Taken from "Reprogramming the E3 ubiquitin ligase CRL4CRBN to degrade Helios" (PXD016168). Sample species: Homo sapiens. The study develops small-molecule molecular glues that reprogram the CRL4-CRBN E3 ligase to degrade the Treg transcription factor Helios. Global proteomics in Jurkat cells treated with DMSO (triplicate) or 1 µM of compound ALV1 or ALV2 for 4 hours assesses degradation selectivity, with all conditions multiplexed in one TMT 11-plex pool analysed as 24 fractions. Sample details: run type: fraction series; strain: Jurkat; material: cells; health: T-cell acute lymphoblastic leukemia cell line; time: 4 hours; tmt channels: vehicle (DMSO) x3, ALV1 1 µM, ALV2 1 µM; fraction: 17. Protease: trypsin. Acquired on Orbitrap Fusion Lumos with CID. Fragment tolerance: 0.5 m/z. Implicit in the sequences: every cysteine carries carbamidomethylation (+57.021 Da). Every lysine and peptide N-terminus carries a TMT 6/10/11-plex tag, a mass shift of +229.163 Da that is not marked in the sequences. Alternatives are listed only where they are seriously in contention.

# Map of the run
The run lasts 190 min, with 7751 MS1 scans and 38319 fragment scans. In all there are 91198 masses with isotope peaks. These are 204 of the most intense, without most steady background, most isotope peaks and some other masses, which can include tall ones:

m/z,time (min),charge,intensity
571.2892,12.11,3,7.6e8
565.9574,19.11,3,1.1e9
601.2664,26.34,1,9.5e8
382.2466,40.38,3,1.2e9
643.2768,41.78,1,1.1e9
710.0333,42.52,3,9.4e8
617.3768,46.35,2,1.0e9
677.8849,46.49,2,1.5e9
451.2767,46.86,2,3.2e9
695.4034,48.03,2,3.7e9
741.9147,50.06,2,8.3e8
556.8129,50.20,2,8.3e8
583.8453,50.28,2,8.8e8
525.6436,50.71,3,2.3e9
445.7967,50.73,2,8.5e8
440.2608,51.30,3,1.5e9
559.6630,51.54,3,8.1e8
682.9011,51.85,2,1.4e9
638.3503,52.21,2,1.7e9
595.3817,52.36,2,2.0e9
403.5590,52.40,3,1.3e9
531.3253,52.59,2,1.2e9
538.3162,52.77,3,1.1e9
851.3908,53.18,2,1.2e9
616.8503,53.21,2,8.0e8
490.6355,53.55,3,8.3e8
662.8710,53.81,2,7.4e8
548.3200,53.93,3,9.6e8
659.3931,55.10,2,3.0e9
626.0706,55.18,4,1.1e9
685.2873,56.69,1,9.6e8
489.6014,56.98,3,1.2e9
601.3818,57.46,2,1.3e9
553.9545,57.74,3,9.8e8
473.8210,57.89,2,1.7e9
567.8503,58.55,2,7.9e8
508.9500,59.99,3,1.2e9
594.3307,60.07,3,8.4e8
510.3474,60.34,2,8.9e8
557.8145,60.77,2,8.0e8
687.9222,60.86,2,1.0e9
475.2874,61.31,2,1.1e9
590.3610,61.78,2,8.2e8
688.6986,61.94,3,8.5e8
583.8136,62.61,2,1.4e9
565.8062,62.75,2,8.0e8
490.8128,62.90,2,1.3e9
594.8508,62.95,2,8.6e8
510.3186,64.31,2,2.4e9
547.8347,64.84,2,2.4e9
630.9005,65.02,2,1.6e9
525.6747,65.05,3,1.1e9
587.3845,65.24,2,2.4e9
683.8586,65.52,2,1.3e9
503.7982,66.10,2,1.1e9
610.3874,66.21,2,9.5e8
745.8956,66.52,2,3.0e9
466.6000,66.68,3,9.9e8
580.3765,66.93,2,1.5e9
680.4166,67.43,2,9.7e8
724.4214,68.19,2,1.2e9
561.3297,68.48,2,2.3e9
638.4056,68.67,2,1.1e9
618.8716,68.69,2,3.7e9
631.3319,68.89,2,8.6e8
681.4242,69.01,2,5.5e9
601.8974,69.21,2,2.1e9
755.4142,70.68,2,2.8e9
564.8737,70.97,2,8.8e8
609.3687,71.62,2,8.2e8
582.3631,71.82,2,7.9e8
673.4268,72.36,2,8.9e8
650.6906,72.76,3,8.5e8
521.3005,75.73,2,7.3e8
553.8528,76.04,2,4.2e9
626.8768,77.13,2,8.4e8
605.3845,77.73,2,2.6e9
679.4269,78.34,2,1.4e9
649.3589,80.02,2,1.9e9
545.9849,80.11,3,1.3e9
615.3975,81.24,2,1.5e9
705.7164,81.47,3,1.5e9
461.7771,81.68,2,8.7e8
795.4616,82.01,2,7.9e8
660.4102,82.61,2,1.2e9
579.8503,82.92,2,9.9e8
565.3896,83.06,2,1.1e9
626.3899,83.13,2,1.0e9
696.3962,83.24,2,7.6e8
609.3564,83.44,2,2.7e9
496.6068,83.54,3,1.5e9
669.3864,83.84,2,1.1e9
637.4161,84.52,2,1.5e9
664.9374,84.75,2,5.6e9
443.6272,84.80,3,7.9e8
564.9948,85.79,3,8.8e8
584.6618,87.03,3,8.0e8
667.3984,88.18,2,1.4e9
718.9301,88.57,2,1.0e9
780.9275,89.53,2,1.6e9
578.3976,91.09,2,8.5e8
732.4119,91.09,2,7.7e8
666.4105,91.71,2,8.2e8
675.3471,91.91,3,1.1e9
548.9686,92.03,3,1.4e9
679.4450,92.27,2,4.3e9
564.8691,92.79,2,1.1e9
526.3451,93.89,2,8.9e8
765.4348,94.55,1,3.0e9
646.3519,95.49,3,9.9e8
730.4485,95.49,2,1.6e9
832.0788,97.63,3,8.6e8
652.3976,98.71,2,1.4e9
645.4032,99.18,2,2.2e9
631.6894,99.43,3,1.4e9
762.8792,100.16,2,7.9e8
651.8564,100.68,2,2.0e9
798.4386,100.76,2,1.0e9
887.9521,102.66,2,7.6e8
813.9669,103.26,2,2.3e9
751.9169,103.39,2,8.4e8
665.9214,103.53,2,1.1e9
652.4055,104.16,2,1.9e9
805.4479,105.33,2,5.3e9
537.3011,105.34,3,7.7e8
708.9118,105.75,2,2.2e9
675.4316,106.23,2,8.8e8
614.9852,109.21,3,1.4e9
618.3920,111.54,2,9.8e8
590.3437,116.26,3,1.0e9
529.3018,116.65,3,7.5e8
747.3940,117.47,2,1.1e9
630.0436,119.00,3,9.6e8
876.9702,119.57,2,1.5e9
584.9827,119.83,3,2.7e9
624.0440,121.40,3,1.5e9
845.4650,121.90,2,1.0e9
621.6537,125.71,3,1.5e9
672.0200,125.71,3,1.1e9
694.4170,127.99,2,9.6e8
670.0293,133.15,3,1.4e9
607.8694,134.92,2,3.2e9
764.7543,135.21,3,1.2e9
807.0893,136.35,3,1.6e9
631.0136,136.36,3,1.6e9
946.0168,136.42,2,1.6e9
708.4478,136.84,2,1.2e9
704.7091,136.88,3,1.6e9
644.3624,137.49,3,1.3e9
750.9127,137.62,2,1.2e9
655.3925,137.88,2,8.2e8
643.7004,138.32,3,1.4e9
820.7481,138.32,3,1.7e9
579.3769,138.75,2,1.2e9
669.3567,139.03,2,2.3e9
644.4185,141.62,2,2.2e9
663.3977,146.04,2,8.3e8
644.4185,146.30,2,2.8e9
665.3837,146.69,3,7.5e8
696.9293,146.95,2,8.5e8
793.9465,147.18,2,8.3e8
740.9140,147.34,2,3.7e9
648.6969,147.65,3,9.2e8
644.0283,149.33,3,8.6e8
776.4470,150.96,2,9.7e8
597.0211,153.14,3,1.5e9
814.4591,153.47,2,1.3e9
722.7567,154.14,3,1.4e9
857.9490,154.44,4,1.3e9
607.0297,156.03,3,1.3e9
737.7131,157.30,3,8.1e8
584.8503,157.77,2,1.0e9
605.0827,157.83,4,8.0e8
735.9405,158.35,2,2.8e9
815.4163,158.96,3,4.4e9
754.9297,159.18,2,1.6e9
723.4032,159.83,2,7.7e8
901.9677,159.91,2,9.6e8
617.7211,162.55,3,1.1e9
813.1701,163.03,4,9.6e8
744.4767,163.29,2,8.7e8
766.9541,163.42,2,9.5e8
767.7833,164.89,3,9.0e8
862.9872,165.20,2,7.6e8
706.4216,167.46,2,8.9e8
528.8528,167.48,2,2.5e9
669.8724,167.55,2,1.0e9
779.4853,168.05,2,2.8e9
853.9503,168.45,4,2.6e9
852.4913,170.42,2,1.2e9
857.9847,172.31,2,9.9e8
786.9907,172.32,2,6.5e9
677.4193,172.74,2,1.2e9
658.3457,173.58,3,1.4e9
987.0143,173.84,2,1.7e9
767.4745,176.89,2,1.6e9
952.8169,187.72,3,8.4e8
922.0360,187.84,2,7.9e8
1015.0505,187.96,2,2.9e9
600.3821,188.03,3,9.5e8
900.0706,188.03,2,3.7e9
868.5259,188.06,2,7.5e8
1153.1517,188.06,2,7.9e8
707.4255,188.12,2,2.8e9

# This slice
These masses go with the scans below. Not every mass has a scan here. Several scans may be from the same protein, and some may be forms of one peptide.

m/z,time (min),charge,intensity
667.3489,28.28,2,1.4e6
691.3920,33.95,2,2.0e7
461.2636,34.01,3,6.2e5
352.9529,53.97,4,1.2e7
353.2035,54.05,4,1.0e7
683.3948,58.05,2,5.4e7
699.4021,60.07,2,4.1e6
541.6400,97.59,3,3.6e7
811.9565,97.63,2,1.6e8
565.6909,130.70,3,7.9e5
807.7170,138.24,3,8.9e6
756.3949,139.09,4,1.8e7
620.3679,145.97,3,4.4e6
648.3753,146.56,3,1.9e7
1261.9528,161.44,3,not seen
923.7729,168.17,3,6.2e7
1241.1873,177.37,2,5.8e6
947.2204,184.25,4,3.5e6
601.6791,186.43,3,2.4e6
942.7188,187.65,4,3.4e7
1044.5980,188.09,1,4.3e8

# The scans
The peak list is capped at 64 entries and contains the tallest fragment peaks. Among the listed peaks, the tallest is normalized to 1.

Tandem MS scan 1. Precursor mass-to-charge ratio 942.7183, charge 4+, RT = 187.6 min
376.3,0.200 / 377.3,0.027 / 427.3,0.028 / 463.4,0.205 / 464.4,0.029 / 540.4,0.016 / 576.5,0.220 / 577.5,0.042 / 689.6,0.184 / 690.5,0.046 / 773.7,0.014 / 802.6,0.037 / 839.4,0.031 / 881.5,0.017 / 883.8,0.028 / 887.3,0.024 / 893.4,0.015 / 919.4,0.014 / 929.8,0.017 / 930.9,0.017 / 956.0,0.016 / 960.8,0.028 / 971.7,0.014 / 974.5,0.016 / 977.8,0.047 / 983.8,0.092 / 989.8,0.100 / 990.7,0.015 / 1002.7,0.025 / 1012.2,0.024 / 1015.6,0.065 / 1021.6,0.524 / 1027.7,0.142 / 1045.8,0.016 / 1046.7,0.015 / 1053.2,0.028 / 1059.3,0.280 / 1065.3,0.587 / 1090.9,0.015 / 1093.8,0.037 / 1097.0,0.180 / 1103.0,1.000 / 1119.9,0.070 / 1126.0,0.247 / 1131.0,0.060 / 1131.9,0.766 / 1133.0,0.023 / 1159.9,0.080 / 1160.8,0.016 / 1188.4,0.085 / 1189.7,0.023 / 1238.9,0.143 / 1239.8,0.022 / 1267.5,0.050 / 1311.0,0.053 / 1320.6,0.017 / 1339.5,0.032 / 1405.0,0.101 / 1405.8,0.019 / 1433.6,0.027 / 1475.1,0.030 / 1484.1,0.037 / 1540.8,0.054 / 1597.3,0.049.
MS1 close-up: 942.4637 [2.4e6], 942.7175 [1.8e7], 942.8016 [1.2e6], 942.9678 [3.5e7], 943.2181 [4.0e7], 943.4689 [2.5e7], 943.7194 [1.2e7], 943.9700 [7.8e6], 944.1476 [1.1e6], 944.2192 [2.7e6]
Rank 1: ESESCD(-18.01)CLQGFQLTHSLGGGTGSGMGTLLISK, 40%; alternatively ESES(-18.01)CDCLQGFQLTHSLGGGTGSGMGTLLISK, 20%; alternatively ES(-18.01)ESCDCLQGFQLTHSLGGGTGSGMGTLLISK, 10%; alternatively E(-18.01)SESCDCLQGFQLTHSLGGGTGSGMGTLLISK, 5%
Positional isomers that this scan does not fully resolve.
From: Tubulin beta-2A chain (TUBB2A, Q13885) (or a close relative), if the peptide is right
Peak identities under the best match: {"y1": 376.3, "y2": 463.4, "y3": 576.5, "y4": 689.6, "y5": 802.6, "y7": 960.8, "y16(2+)": 839.4, "y29(3+)": 1065.3, "b6": 919.4, "b9": 1320.6, "b17(2+)": 1103.0, "b18(2+)": 1131.0, "b19(2+)": 1159.9, "b20(2+)": 1188.4, "b21(2+)": 1238.9, "b22(2+)": 1267.5, "b23(2+)": 1311.0, "b24(2+)": 1339.5, "b25(2+)": 1405.0, "b17-18(2+)": 1093.8, "y1+i": 377.3, "y2+i": 464.4, "y3+i": 577.5, "y4+i": 690.5}

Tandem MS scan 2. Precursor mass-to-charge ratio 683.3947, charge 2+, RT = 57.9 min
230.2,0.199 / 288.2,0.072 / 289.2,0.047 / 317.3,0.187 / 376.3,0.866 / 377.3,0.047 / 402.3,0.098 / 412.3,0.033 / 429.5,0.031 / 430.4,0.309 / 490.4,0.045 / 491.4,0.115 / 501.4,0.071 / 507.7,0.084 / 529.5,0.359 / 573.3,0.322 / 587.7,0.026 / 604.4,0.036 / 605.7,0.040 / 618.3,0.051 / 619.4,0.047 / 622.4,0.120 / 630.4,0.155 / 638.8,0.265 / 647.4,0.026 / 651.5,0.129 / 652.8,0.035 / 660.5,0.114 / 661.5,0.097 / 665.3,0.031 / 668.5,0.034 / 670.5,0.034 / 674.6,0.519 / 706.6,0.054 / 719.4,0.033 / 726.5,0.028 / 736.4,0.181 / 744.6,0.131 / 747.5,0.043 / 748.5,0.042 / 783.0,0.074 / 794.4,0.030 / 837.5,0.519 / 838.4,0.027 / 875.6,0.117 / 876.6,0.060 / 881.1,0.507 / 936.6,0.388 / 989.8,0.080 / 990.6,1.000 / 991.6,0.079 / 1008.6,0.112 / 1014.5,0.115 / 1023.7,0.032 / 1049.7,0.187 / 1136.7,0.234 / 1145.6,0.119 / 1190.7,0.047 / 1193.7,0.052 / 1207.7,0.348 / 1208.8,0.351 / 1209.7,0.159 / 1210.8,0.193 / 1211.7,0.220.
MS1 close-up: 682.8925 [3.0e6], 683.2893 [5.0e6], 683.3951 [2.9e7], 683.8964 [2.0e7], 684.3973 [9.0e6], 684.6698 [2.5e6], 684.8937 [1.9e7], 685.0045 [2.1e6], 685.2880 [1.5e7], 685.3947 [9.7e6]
Rank 1: SIVTNMDK, 99%
From: Nck-associated protein 1-like (NCKAP1L, P55160)
Peak identities: {"y1": 376.3, "y2": 491.4, "y3": 622.4, "y4": 736.4, "y5": 837.5, "y6": 936.6, "y7": 1049.7, "b1": 317.3, "b2": 430.4, "b3": 529.5, "b4": 630.4, "b5": 744.6, "b6": 875.6, "b7": 990.6, "y3-18": 604.4, "y4-17": 719.4, "b2-18": 412.3, "b5-18": 726.5, "a2": 402.3, "a3": 501.4, "prec-18(2+)": 674.6, "y1+i": 377.3, "y5+i": 838.4, "b6+i": 876.6, "b7+i": 991.6}

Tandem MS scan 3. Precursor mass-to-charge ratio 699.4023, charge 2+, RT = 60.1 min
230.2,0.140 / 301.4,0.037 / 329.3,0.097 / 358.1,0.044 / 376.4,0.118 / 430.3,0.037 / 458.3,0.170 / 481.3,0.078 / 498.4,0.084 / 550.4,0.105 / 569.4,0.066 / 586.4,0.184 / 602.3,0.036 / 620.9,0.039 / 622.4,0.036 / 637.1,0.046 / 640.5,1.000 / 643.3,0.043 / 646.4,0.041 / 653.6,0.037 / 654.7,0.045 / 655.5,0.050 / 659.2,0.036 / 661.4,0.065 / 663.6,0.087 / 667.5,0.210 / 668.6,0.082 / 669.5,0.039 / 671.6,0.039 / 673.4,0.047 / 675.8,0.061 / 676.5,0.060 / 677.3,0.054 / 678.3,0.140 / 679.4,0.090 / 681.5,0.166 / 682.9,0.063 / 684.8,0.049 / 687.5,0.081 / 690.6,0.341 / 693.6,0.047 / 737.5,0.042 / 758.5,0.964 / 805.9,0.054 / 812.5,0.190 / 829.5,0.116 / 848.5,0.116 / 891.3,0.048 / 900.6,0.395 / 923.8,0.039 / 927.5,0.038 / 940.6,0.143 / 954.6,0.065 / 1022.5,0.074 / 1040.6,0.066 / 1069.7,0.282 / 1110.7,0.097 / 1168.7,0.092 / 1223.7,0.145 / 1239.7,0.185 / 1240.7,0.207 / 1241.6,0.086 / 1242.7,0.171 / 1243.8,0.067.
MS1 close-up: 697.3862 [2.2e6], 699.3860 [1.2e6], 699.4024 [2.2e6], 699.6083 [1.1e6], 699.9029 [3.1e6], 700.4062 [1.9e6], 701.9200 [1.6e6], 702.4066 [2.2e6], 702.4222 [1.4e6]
Rank 1: VEQGDAAPLLR, 99%
From: DENN domain-containing protein 11 (DENND11, A4D1U4)
Peak identities: {"y4": 498.4, "y6": 640.5, "y8": 812.5, "y9": 940.6, "y10": 1069.7, "b1": 329.3, "b2": 458.3, "b3": 586.4, "b4": 643.3, "b5": 758.5, "b6": 829.5, "b7": 900.6, "b9": 1110.7, "b10": 1223.7, "y4-17": 481.3, "y6-18": 622.4, "y7-18": 737.5, "a1": 301.4, "a2": 430.3, "prec-18(2+)": 690.6}

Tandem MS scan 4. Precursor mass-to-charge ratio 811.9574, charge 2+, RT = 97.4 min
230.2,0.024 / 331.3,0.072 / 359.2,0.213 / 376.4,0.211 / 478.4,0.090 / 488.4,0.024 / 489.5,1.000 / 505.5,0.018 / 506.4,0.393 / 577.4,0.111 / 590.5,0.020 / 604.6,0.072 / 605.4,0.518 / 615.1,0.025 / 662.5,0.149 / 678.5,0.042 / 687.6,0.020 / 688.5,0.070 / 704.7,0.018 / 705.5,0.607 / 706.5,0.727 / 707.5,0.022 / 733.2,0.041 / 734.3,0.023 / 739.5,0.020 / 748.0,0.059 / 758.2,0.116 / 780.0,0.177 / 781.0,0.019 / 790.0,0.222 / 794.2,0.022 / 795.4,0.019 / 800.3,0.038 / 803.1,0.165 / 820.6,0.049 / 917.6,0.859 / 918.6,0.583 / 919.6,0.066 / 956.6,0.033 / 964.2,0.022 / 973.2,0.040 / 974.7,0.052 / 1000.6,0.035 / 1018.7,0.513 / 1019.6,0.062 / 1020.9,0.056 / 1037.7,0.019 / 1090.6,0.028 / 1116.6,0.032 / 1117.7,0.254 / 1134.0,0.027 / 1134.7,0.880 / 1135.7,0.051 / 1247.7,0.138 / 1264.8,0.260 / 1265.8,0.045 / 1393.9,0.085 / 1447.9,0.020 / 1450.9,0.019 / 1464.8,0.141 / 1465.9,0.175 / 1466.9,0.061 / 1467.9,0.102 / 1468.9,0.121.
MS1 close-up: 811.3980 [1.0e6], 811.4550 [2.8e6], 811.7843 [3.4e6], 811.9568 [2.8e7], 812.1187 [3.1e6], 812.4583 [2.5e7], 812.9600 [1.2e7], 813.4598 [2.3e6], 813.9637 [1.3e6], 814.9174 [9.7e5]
Rank 1: EFVTPDTDIK, 99%
From: Nck-associated protein 1-like (NCKAP1L, P55160)
Peak identities: {"y1": 376.4, "y2": 489.5, "y3": 604.6, "y4": 705.5, "y5": 820.6, "y6": 917.6, "y7": 1018.7, "y8": 1117.7, "y9": 1264.8, "b1": 359.2, "b2": 506.4, "b3": 605.4, "b4": 706.5, "b7": 1019.6, "b8": 1134.7, "b9": 1247.7, "y4-18": 687.6, "y7-18": 1000.6, "b2-18": 488.4, "b8-18": 1116.6, "a1": 331.3, "a2": 478.4, "a3": 577.4, "a4": 678.5, "prec-18(2+)": 803.1, "b4+i": 707.5, "b8+i": 1135.7, "y9+i": 1265.8}

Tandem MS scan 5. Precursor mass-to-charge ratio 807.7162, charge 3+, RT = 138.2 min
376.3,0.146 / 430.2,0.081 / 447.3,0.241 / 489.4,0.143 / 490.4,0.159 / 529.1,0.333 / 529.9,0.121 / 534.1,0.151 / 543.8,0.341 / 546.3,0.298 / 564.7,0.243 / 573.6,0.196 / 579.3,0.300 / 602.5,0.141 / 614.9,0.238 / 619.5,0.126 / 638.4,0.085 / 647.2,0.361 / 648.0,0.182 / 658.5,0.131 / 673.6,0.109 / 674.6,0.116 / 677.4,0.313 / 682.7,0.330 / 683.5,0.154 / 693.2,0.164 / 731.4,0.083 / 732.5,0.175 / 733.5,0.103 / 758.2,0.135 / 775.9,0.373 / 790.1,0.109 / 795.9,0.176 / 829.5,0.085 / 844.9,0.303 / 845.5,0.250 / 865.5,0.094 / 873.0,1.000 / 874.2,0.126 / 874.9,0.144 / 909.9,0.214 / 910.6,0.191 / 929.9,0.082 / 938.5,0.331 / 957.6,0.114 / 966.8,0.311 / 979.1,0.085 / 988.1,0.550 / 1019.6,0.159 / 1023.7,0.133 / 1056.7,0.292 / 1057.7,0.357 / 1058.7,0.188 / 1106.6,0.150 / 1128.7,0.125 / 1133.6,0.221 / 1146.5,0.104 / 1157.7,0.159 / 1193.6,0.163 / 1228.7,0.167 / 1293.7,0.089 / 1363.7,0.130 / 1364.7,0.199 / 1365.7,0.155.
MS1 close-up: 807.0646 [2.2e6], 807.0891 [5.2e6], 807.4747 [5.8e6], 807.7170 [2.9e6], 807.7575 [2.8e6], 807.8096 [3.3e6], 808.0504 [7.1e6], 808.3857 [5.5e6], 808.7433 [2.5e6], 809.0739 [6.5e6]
Rank 1: WVNEAQEAASSDNIMVQYH, 99%
From: Coatomer subunit gamma-1 (COPG1, Q9Y678)
Peak identities: {"y3": 447.3, "y4": 546.3, "y5": 677.4, "y8": 1019.6, "y9": 1106.6, "y10": 1193.6, "b5": 829.5, "b6": 957.6, "b7(2+)": 543.8, "b8": 1157.7, "b8(2+)": 579.3, "b9": 1228.7, "b9(2+)": 614.9, "b10(2+)": 658.5, "b14(2+)": 873.0, "b15(2+)": 938.5, "b16(2+)": 988.1, "b18(2+)": 1133.6, "y3-17": 430.2, "b16-18(2+)": 979.1}

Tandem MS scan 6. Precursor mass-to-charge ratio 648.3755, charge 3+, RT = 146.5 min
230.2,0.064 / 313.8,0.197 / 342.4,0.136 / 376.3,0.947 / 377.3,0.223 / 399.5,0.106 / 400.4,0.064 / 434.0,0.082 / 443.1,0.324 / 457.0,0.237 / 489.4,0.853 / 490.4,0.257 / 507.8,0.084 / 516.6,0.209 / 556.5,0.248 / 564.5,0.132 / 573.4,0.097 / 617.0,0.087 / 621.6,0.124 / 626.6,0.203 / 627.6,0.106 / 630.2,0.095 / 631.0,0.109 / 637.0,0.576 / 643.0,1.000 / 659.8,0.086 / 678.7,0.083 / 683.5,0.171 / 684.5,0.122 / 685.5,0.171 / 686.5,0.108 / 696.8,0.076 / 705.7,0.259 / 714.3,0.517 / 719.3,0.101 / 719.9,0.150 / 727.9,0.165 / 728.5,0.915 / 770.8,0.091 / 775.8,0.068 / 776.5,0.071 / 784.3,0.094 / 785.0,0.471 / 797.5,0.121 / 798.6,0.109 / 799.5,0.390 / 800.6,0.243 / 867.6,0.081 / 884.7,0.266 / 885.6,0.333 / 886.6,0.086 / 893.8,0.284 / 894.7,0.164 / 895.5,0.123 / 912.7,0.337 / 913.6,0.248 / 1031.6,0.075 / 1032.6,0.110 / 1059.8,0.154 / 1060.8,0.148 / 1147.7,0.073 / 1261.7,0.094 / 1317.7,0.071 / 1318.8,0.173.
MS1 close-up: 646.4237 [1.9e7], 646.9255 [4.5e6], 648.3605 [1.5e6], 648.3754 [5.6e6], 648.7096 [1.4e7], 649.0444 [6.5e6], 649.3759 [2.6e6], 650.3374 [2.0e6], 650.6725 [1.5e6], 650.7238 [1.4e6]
Rank 1: NLVENLFSNGHIK, 99%
From: Activating signal cointegrator 1 complex subunit 3 (ASCC3, Q8N3C0)
Peak identities: {"y1": 376.3, "y2": 489.4, "y3": 626.6, "y3(2+)": 313.8, "y4": 683.5, "y4(2+)": 342.4, "y5": 797.5, "y5(2+)": 399.5, "y6": 884.7, "y6(2+)": 443.1, "y7": 1031.6, "y7(2+)": 516.6, "y9(2+)": 630.2, "b3": 556.5, "b4": 685.5, "b5": 799.5, "b6": 912.7, "b6(2+)": 457.0, "b7": 1059.8, "b9(2+)": 631.0, "b10": 1317.7, "b11(2+)": 727.9, "y6-17": 867.6, "y6-18(2+)": 434.0, "y1+i": 377.3, "y2+i": 490.4, "y3+i": 627.6, "b6+i": 913.6}

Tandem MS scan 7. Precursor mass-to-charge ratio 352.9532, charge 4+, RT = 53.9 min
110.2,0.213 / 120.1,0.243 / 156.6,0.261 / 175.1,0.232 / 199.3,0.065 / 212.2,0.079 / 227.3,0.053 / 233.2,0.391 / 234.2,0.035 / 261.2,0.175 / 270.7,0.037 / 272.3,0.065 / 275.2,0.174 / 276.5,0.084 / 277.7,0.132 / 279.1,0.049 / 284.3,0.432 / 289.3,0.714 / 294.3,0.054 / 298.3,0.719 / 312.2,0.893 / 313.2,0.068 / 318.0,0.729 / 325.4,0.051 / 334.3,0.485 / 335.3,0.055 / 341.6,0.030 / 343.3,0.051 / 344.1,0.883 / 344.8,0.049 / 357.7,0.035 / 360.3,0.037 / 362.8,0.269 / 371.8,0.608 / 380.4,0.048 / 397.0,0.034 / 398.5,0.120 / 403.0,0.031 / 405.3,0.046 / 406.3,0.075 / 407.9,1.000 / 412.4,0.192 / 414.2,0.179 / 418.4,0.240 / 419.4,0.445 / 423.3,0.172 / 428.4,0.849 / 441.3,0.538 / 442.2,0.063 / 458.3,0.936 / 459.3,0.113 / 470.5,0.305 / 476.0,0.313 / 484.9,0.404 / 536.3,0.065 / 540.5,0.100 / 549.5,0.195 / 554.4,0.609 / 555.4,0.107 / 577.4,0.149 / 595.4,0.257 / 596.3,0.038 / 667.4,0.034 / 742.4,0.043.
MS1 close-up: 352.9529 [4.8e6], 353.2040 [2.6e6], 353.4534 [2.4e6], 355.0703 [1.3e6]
Rank 1: IDHFILEHR, 99%
From: FSD1-like protein (FSD1L, Q9BXM9)
Peak identities: {"y1": 175.1, "y2": 312.2, "y2(2+)": 156.6, "y3": 441.3, "y4": 554.4, "y4(2+)": 277.7, "y5": 667.4, "y5(2+)": 334.3, "y6(2+)": 407.9, "y7(3+)": 318.0, "b1": 343.3, "b2": 458.3, "b3": 595.4, "b3(2+)": 298.3, "b4": 742.4, "b4(2+)": 371.8, "b5(2+)": 428.4, "b6(2+)": 484.9, "b7(2+)": 549.5, "b8(3+)": 412.4, "y2-18": 294.3, "y3-18": 423.3, "y4-18": 536.3, "b3-18": 577.4, "b4-18(2+)": 362.8, "b5-18(2+)": 419.4, "b7-18(2+)": 540.5, "b6-18(2+) or y7(2+)": 476.0, "imm H": 110.2, "imm F": 120.1, "y3+i": 442.2, "b2+i": 459.3, "y4+i": 555.4, "b3+i": 596.3}

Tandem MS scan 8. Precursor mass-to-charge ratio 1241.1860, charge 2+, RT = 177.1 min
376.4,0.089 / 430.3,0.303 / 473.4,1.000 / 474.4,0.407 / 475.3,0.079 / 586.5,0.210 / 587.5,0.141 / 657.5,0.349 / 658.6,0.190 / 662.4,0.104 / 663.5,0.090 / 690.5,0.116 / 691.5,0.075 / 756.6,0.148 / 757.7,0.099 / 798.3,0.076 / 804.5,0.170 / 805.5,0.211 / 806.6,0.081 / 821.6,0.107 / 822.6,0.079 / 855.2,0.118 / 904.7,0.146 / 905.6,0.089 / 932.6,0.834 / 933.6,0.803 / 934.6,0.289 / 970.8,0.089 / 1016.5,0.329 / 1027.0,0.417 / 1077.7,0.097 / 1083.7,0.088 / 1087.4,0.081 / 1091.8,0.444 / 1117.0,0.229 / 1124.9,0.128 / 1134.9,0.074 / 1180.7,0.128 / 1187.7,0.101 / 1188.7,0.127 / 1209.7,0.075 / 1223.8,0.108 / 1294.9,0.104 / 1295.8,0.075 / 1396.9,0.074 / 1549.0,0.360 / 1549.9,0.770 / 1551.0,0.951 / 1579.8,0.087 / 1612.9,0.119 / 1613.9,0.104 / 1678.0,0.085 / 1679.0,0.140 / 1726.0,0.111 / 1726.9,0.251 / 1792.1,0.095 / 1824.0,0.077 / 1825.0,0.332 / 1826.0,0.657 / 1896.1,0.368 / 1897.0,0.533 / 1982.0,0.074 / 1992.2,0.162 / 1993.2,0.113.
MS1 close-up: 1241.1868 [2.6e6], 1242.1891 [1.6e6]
Rank 1: SLPYNQ(+0.98)PGTCYTLVALPK, 50%; alternatively SLPYN(+0.98)QPGTCYTLVALPK, 40%
From: Coatomer subunit gamma-1 (COPG1, Q9Y678)
Peak identities under the best match: {"y1": 376.4, "y2": 473.4, "y3": 586.5, "y4": 657.5, "y5": 756.6, "y7": 970.8, "y12": 1549.0, "y13": 1678.0, "y14": 1792.1, "y16(2+)": 1027.0, "b2": 430.3, "b4": 690.5, "b5": 804.5, "b9": 1188.7, "b12": 1612.9, "b13": 1726.0, "b14": 1825.0, "b15": 1896.1, "a4": 662.4, "y2+i": 474.4, "y4+i": 658.6, "b12+i": 1613.9, "b15+i": 1897.0}

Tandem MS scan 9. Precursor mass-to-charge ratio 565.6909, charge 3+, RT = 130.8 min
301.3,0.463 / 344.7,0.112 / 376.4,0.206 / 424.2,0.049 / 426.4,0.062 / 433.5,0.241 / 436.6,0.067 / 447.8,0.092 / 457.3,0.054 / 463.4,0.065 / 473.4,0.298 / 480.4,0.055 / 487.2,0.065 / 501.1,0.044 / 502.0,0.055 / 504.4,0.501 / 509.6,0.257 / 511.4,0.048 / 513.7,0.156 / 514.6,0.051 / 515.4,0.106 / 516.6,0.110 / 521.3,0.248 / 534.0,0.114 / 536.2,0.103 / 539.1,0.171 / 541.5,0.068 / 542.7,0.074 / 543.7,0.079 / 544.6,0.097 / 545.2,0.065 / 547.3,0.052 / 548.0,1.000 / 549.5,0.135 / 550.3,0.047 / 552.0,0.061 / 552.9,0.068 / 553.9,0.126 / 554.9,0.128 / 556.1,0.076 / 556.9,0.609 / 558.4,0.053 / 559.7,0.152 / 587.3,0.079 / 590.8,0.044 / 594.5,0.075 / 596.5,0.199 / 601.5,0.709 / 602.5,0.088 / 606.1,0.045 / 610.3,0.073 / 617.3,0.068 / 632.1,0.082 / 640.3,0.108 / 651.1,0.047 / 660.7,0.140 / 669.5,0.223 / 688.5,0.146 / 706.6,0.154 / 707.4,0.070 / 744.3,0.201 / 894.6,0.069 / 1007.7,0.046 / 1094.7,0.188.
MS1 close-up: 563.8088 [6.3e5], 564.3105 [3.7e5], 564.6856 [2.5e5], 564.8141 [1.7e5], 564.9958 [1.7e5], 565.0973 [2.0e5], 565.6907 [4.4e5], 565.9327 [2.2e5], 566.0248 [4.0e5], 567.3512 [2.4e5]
Rank 1: QVVLPQLSPAGK, 99%
From: Small ribosomal subunit protein mS27 (MRPS27, Q92552)
Peak identities: {"y1": 376.4, "y2": 433.5, "y3": 504.4, "y4": 601.5, "y4(2+)": 301.3, "y5": 688.5, "y8(2+)": 513.7, "b6": 894.6, "b6(2+)": 447.8, "b7": 1007.7, "b8": 1094.7, "b8(2+)": 548.0, "b9(2+)": 596.5, "b10(2+)": 632.1, "b8-18(2+)": 539.1, "b11(2+) or y11-18(2+)": 660.7, "b4 or y11(2+)": 669.5, "prec-18(3+)": 559.7, "y4+i": 602.5}

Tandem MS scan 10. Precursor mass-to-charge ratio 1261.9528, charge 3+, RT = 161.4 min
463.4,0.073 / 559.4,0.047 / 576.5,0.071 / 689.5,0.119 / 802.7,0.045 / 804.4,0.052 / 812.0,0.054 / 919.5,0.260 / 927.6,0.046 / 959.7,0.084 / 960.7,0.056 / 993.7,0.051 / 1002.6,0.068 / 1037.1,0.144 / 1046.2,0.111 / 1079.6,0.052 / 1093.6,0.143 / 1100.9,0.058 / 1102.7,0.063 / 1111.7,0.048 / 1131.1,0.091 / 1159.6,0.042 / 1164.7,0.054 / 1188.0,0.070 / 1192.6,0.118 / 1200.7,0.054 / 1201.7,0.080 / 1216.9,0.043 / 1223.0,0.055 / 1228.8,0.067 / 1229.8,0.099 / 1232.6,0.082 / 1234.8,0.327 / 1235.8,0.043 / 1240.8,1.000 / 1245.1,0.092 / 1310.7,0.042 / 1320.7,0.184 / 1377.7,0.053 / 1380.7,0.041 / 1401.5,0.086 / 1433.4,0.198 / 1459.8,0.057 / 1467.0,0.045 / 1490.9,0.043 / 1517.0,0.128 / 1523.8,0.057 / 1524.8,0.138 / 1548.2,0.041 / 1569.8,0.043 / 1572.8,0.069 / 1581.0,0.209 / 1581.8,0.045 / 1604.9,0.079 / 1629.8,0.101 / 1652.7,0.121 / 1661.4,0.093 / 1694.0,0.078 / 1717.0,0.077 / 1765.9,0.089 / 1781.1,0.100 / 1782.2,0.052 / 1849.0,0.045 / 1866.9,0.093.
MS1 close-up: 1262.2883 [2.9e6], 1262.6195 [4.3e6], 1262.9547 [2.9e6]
Rank 1: ES(-18.01)ESCDCLQGFQLTHSLGGGTGSGM(+15.99)GTLLISK, 25%; alternatively ESES(-18.01)CDCLQGFQLTHSLGGGTGSGM(+15.99)GTLLISK, 15%; alternatively E(-18.01)SESCDCLQGFQLTHSLGGGTGSGM(+15.99)GTLLISK, 15%; alternatively ESE(-18.01)SCDCLQGFQLTHSLGGGTGSGM(+15.99)GTLLISK, 15%
Positional isomers that this scan does not fully resolve.
From: Tubulin beta-2A chain (TUBB2A, Q13885) (or a close relative), if the peptide is right
Peak identities under the best match: {"y2": 463.4, "y3": 576.5, "y4": 689.5, "y5": 802.7, "y9": 1164.7, "y13": 1467.0, "y14": 1523.8, "y15": 1581.0, "y16": 1694.0, "y17": 1781.1, "y18(2+)": 959.7, "y23(2+)": 1232.6, "y26(2+)": 1433.4, "y27(2+)": 1490.9, "b5": 804.4, "b6": 919.5, "b7": 1079.6, "b8": 1192.6, "b9": 1320.7, "b10": 1377.7, "b11": 1524.8, "b12": 1652.7, "b13": 1765.9, "b14": 1866.9, "b15(2+)": 1002.6, "b16(2+)": 1046.2, "b17(2+)": 1102.7, "b19(2+)": 1159.6, "b23(2+)": 1310.7, "b28(2+)": 1548.2, "b29(2+)": 1604.9, "b30(2+)": 1661.4, "y3-17": 559.4, "y10-17": 1234.8, "b16-18(2+)": 1037.1, "b17-18(2+)": 1093.6, "b21-18(2+)": 1229.8, "b18(2+) or y21(2+)": 1131.1, "y10-17+i": 1235.8, "y15+i": 1581.8, "y17+i": 1782.2}

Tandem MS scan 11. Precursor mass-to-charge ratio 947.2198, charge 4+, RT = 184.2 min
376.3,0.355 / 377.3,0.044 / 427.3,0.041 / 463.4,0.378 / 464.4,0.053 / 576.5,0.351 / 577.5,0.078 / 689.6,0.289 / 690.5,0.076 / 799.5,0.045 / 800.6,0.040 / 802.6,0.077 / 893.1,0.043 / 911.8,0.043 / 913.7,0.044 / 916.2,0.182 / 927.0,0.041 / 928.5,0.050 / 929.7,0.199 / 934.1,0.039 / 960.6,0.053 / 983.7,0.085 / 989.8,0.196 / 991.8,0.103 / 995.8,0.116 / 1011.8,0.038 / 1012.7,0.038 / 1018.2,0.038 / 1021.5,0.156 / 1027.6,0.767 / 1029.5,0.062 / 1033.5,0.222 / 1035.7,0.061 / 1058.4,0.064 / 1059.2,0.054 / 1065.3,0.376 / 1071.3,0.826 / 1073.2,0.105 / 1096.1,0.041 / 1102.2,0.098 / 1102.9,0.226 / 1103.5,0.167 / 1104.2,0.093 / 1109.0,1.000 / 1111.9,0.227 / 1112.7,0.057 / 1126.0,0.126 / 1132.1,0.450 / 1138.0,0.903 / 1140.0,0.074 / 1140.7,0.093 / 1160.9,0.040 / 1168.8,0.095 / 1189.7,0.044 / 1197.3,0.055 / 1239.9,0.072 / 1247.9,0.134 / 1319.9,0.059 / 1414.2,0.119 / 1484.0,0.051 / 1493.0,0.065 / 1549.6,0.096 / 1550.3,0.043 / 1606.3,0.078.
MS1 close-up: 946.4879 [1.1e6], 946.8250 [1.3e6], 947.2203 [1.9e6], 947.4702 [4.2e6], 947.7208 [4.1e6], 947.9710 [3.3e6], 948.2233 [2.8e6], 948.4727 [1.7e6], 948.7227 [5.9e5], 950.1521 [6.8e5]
Rank 1: ESESCDCLQGFQLTHSLGGGTGSGMGTLLISK, 75%; alternatively EAESCDCLQGFQLTHSLGGGTGSGM(+15.99)GTLLISK, 15%
Another sequence also explains some of the peaks.
From: Tubulin beta-2A chain (TUBB2A, Q13885) (or a close relative), if the peptide is right
Peak identities under the best match: {"y1": 376.3, "y2": 463.4, "y3": 576.5, "y4": 689.6, "y5": 802.6, "y7": 960.6, "y29(3+)": 1071.3, "b15(2+)": 1011.8, "b17(2+)": 1111.9, "b18(2+)": 1140.0, "b19(2+)": 1168.8, "b20(2+)": 1197.3, "b21(2+)": 1247.9, "b23(2+)": 1319.9, "b27(2+)": 1493.0, "b28(2+)": 1549.6, "y1+i": 377.3, "y2+i": 464.4, "y3+i": 577.5, "y4+i": 690.5}

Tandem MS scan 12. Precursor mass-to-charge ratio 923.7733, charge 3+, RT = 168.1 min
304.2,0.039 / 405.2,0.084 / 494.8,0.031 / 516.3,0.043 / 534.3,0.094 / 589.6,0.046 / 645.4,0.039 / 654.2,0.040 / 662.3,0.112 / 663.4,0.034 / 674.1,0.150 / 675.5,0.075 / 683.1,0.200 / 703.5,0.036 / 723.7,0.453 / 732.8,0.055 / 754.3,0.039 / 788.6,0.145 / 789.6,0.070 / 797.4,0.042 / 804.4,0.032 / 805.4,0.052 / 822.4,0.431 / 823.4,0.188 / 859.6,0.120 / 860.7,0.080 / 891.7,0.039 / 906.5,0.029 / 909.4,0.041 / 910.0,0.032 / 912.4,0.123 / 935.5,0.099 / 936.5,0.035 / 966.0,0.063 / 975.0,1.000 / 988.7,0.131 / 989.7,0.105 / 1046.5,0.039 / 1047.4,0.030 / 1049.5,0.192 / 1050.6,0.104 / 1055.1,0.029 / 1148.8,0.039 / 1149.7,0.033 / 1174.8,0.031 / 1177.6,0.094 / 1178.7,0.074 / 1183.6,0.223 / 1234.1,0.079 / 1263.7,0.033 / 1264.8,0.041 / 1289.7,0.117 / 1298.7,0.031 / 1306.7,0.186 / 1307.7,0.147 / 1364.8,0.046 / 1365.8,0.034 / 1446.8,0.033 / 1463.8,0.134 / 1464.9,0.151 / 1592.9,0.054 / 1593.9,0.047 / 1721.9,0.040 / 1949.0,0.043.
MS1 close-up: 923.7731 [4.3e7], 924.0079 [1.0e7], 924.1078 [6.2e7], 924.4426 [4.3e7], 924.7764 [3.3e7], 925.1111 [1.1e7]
Rank 1: VQAFLAECDTVEQNICQETER, 99%
From: BAG family molecular chaperone regulator 1 (BAG1, Q99933)
Peak identities: {"y2": 304.2, "y3": 405.2, "y4": 534.3, "y5": 662.3, "y6": 822.4, "y7": 935.5, "y8": 1049.5, "y9": 1177.6, "y10": 1306.7, "y10(2+)": 654.2, "y11(2+)": 703.5, "y14(2+)": 891.7, "b4": 675.5, "b5": 788.6, "b6": 859.6, "b7": 988.7, "b8": 1148.8, "b9": 1263.7, "b10": 1364.8, "b10(2+)": 683.1, "b11": 1463.8, "b12": 1592.9, "b15(2+)": 975.0, "y4-18": 516.3, "y6-18": 804.4, "y6-17": 805.4, "b10-18(2+)": 674.1, "b11-17": 1446.8, "b11-18(2+)": 723.7, "y5+i": 663.4, "b5+i": 789.6, "y6+i": 823.4, "b6+i": 860.7, "y7+i": 936.5, "y8+i": 1050.6, "b8+i": 1149.7, "y9+i": 1178.7, "y10+i": 1307.7, "b10+i": 1365.8, "b11+i": 1464.9, "b12+i": 1593.9}

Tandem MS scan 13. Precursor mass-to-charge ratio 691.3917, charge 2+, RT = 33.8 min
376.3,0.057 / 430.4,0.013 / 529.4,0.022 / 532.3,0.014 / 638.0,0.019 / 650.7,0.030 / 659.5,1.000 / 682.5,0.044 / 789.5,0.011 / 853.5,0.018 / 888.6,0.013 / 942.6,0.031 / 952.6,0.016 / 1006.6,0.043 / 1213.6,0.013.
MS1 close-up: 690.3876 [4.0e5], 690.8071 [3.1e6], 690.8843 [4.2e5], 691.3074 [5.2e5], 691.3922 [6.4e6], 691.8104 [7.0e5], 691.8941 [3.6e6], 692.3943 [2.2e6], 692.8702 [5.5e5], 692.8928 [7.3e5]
Compared with scan 2, the neutral mass is about 15.99 Da heavier. The peaks in common include that scan's b2, b3 and y1. Shifted by that mass: that scan's b7 to 1006.6, y5 to 853.5, y6 to 952.6.
Rank 1: SIVTNM(+15.99)DK, 90%
From: Nck-associated protein 1-like (NCKAP1L, P55160)
Peak identities: {"y1": 376.3, "y5": 853.5, "y6": 952.6, "b2": 430.4, "b3": 529.4, "b7": 1006.6, "prec-18(2+)": 682.5}

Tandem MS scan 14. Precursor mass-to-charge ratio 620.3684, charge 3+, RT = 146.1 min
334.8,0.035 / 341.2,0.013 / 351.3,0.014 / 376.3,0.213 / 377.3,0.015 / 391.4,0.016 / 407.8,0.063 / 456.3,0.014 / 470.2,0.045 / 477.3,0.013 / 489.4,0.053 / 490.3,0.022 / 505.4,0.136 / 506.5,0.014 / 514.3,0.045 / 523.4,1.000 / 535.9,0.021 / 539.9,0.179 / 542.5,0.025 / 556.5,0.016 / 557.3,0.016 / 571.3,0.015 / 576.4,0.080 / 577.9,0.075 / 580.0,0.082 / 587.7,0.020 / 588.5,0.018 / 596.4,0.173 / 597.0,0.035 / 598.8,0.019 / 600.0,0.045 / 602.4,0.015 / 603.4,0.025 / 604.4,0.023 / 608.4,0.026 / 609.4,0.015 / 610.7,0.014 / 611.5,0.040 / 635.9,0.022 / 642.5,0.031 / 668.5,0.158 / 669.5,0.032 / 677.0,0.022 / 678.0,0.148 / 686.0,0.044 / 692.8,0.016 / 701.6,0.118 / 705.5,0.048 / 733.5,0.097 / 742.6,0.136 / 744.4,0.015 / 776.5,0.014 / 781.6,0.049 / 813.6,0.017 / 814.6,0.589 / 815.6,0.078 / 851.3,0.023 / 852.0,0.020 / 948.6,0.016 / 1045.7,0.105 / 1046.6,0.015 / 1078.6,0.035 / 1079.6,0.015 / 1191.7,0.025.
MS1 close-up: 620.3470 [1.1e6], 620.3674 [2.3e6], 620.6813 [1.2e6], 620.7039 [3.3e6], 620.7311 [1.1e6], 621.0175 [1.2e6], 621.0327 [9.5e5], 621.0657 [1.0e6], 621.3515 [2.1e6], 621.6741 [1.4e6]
Rank 1: LASSILPN(+0.98)GAESLK, 95%
From: Protein timeless homolog (TIMELESS, Q9UNS1)
Peak identities: {"y1": 376.3, "y2": 489.4, "y3": 576.4, "y4": 705.5, "y7": 948.6, "y8": 1045.7, "y8(2+)": 523.4, "y9(2+)": 580.0, "b5": 701.6, "b6": 814.6, "b9(2+)": 542.5, "b10(2+)": 577.9, "b11(2+)": 642.5, "b12(2+)": 686.0, "b13(2+)": 742.6, "b12-18(2+)": 677.0, "b13-18(2+)": 733.5, "y1+i": 377.3, "y2+i": 490.3, "y8+i": 1046.6}

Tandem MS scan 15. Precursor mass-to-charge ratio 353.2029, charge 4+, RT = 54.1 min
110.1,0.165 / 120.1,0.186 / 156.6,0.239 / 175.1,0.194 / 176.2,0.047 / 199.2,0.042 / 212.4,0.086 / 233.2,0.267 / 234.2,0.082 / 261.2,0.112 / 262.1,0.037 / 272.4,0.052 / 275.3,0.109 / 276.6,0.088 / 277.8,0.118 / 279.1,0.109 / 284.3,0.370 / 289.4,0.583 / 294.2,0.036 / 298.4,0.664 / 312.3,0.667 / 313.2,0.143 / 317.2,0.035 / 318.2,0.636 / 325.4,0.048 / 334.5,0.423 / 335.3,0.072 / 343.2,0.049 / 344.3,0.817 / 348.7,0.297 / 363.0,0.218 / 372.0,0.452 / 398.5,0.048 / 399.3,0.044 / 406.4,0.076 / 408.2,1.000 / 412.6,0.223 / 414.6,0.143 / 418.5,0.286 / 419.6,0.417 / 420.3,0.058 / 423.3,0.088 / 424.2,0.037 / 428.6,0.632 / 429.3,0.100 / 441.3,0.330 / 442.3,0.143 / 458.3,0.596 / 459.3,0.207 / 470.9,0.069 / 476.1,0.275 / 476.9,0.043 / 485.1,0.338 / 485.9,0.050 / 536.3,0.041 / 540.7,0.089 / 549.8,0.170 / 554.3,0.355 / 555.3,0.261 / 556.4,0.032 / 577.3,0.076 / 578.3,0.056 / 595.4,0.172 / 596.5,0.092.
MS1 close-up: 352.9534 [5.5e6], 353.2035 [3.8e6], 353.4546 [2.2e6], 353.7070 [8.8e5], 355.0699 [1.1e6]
Rank 1: IDHFILEHR selected as M+1, 99%
From: FSD1-like protein (FSD1L, Q9BXM9)
Peak identities: {"y1": 175.1, "y2": 312.3, "y2(2+)": 156.6, "y3": 441.3, "y4": 554.3, "y4(2+)": 277.8, "y5(2+)": 334.5, "y6(2+)": 408.2, "y7(3+)": 318.2, "b1": 343.2, "b2": 458.3, "b3": 595.4, "b3(2+)": 298.4, "b4(2+)": 372.0, "b5(2+)": 428.6, "b6(2+)": 485.1, "b7(2+)": 549.8, "y2-18": 294.2, "y3-18": 423.3, "y4-18": 536.3, "b3-18": 577.3, "b4-18(2+)": 363.0, "prec-18(4+)": 348.7, "imm H": 110.1, "imm F": 120.1, "b2+i": 459.3}

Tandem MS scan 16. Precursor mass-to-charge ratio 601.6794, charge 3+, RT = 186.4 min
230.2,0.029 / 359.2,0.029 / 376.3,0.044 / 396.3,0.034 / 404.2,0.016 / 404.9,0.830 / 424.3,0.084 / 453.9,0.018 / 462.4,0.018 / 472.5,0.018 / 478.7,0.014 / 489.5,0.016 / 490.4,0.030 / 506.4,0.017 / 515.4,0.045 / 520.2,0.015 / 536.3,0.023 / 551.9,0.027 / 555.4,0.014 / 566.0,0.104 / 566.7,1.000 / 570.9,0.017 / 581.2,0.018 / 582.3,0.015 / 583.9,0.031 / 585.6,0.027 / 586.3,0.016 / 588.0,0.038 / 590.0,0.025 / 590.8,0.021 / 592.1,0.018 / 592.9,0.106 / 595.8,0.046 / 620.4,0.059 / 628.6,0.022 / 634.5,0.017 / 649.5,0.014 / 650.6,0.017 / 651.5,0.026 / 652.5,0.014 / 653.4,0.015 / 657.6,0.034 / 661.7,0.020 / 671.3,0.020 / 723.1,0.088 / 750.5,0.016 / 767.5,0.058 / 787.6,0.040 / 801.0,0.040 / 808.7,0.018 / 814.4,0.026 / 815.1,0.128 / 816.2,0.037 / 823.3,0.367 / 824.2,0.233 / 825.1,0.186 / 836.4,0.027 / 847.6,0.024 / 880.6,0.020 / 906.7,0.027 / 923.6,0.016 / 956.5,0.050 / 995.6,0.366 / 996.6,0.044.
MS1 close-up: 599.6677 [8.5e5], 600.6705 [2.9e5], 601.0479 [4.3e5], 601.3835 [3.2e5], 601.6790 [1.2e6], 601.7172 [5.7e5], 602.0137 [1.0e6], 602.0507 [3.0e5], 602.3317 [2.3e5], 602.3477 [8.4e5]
Rank 1: EFNFLDYLKR, 99%
From: Protein timeless homolog (TIMELESS, Q9UNS1)
Peak identities: {"y4(2+)": 404.9, "y9(2+)": 723.1, "b1": 359.2, "b3": 620.4, "b4": 767.5, "b6": 995.6, "b9(2+)": 815.1, "y2-17": 515.4, "b6+i": 996.6}

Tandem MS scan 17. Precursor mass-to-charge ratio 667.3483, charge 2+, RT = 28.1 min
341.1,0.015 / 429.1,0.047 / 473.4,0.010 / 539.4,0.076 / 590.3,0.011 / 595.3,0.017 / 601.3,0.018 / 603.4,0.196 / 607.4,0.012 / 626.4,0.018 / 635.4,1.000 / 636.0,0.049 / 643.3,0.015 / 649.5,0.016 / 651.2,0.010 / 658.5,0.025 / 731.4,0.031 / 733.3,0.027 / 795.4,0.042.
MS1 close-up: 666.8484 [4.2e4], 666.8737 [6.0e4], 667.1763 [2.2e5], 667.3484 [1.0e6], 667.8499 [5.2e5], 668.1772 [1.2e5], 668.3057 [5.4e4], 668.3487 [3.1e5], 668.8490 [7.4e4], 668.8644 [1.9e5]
Rank 1: no peptide assigned

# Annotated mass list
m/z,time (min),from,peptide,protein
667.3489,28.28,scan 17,unknown,-
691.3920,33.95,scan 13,SIVTNM(+15.99)DK,NCKAP1L
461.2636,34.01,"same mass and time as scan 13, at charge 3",SIVTNM(+15.99)DK,NCKAP1L
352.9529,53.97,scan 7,IDHFILEHR,FSD1L
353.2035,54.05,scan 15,IDHFILEHR selected as M+1,FSD1L
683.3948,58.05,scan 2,SIVTNMDK,NCKAP1L
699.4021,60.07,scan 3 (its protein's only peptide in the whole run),VEQGDAAPLLR,DENND11 (rests on one peptide)
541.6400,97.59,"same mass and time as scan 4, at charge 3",EFVTPDTDIK,NCKAP1L
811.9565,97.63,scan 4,EFVTPDTDIK,NCKAP1L
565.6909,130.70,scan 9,QVVLPQLSPAGK,MRPS27
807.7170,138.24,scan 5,WVNEAQEAASSDNIMVQYH,COPG1
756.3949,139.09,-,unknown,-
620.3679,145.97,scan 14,LASSILPN(+0.98)GAESLK,TIMELESS
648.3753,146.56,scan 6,NLVENLFSNGHIK,ASCC3
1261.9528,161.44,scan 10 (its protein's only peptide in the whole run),ES(-18.01)ESCDCLQGFQLTHSLGGGTGSGM(+15.99)GTLLISK (only a guess),"TUBB2A (or a close relative), if the peptide is right (rests on one peptide)"
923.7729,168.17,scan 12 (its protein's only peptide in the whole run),VQAFLAECDTVEQNICQETER,BAG1 (rests on one peptide)
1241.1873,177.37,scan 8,SLPYNQ(+0.98)PGTCYTLVALPK (uncertain),COPG1
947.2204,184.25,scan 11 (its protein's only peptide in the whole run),ESESCDCLQGFQLTHSLGGGTGSGMGTLLISK (uncertain),"TUBB2A (or a close relative), if the peptide is right (rests on one peptide)"
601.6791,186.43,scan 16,EFNFLDYLKR,TIMELESS
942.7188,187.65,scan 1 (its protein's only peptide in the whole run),ESESCD(-18.01)CLQGFQLTHSLGGGTGSGMGTLLISK (only a guess),"TUBB2A (or a close relative), if the peptide is right (rests on one peptide)"
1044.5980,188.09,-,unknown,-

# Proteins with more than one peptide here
- Scans 2, 4 and 13: 2 peptides of Nck-associated protein 1-like (NCKAP1L, P55160). These scans cover residues 671-678 and 945-954 of its 1127 residues.
- Scans 5 and 8: 2 peptides of Coatomer subunit gamma-1 (COPG1, Q9Y678). These scans cover residues 177-195 and 697-714 of its 874 residues.
- Scans 14 and 16: 2 peptides of Protein timeless homolog (TIMELESS, Q9UNS1). These scans cover residues 688-697 and 951-964 of its 1208 residues.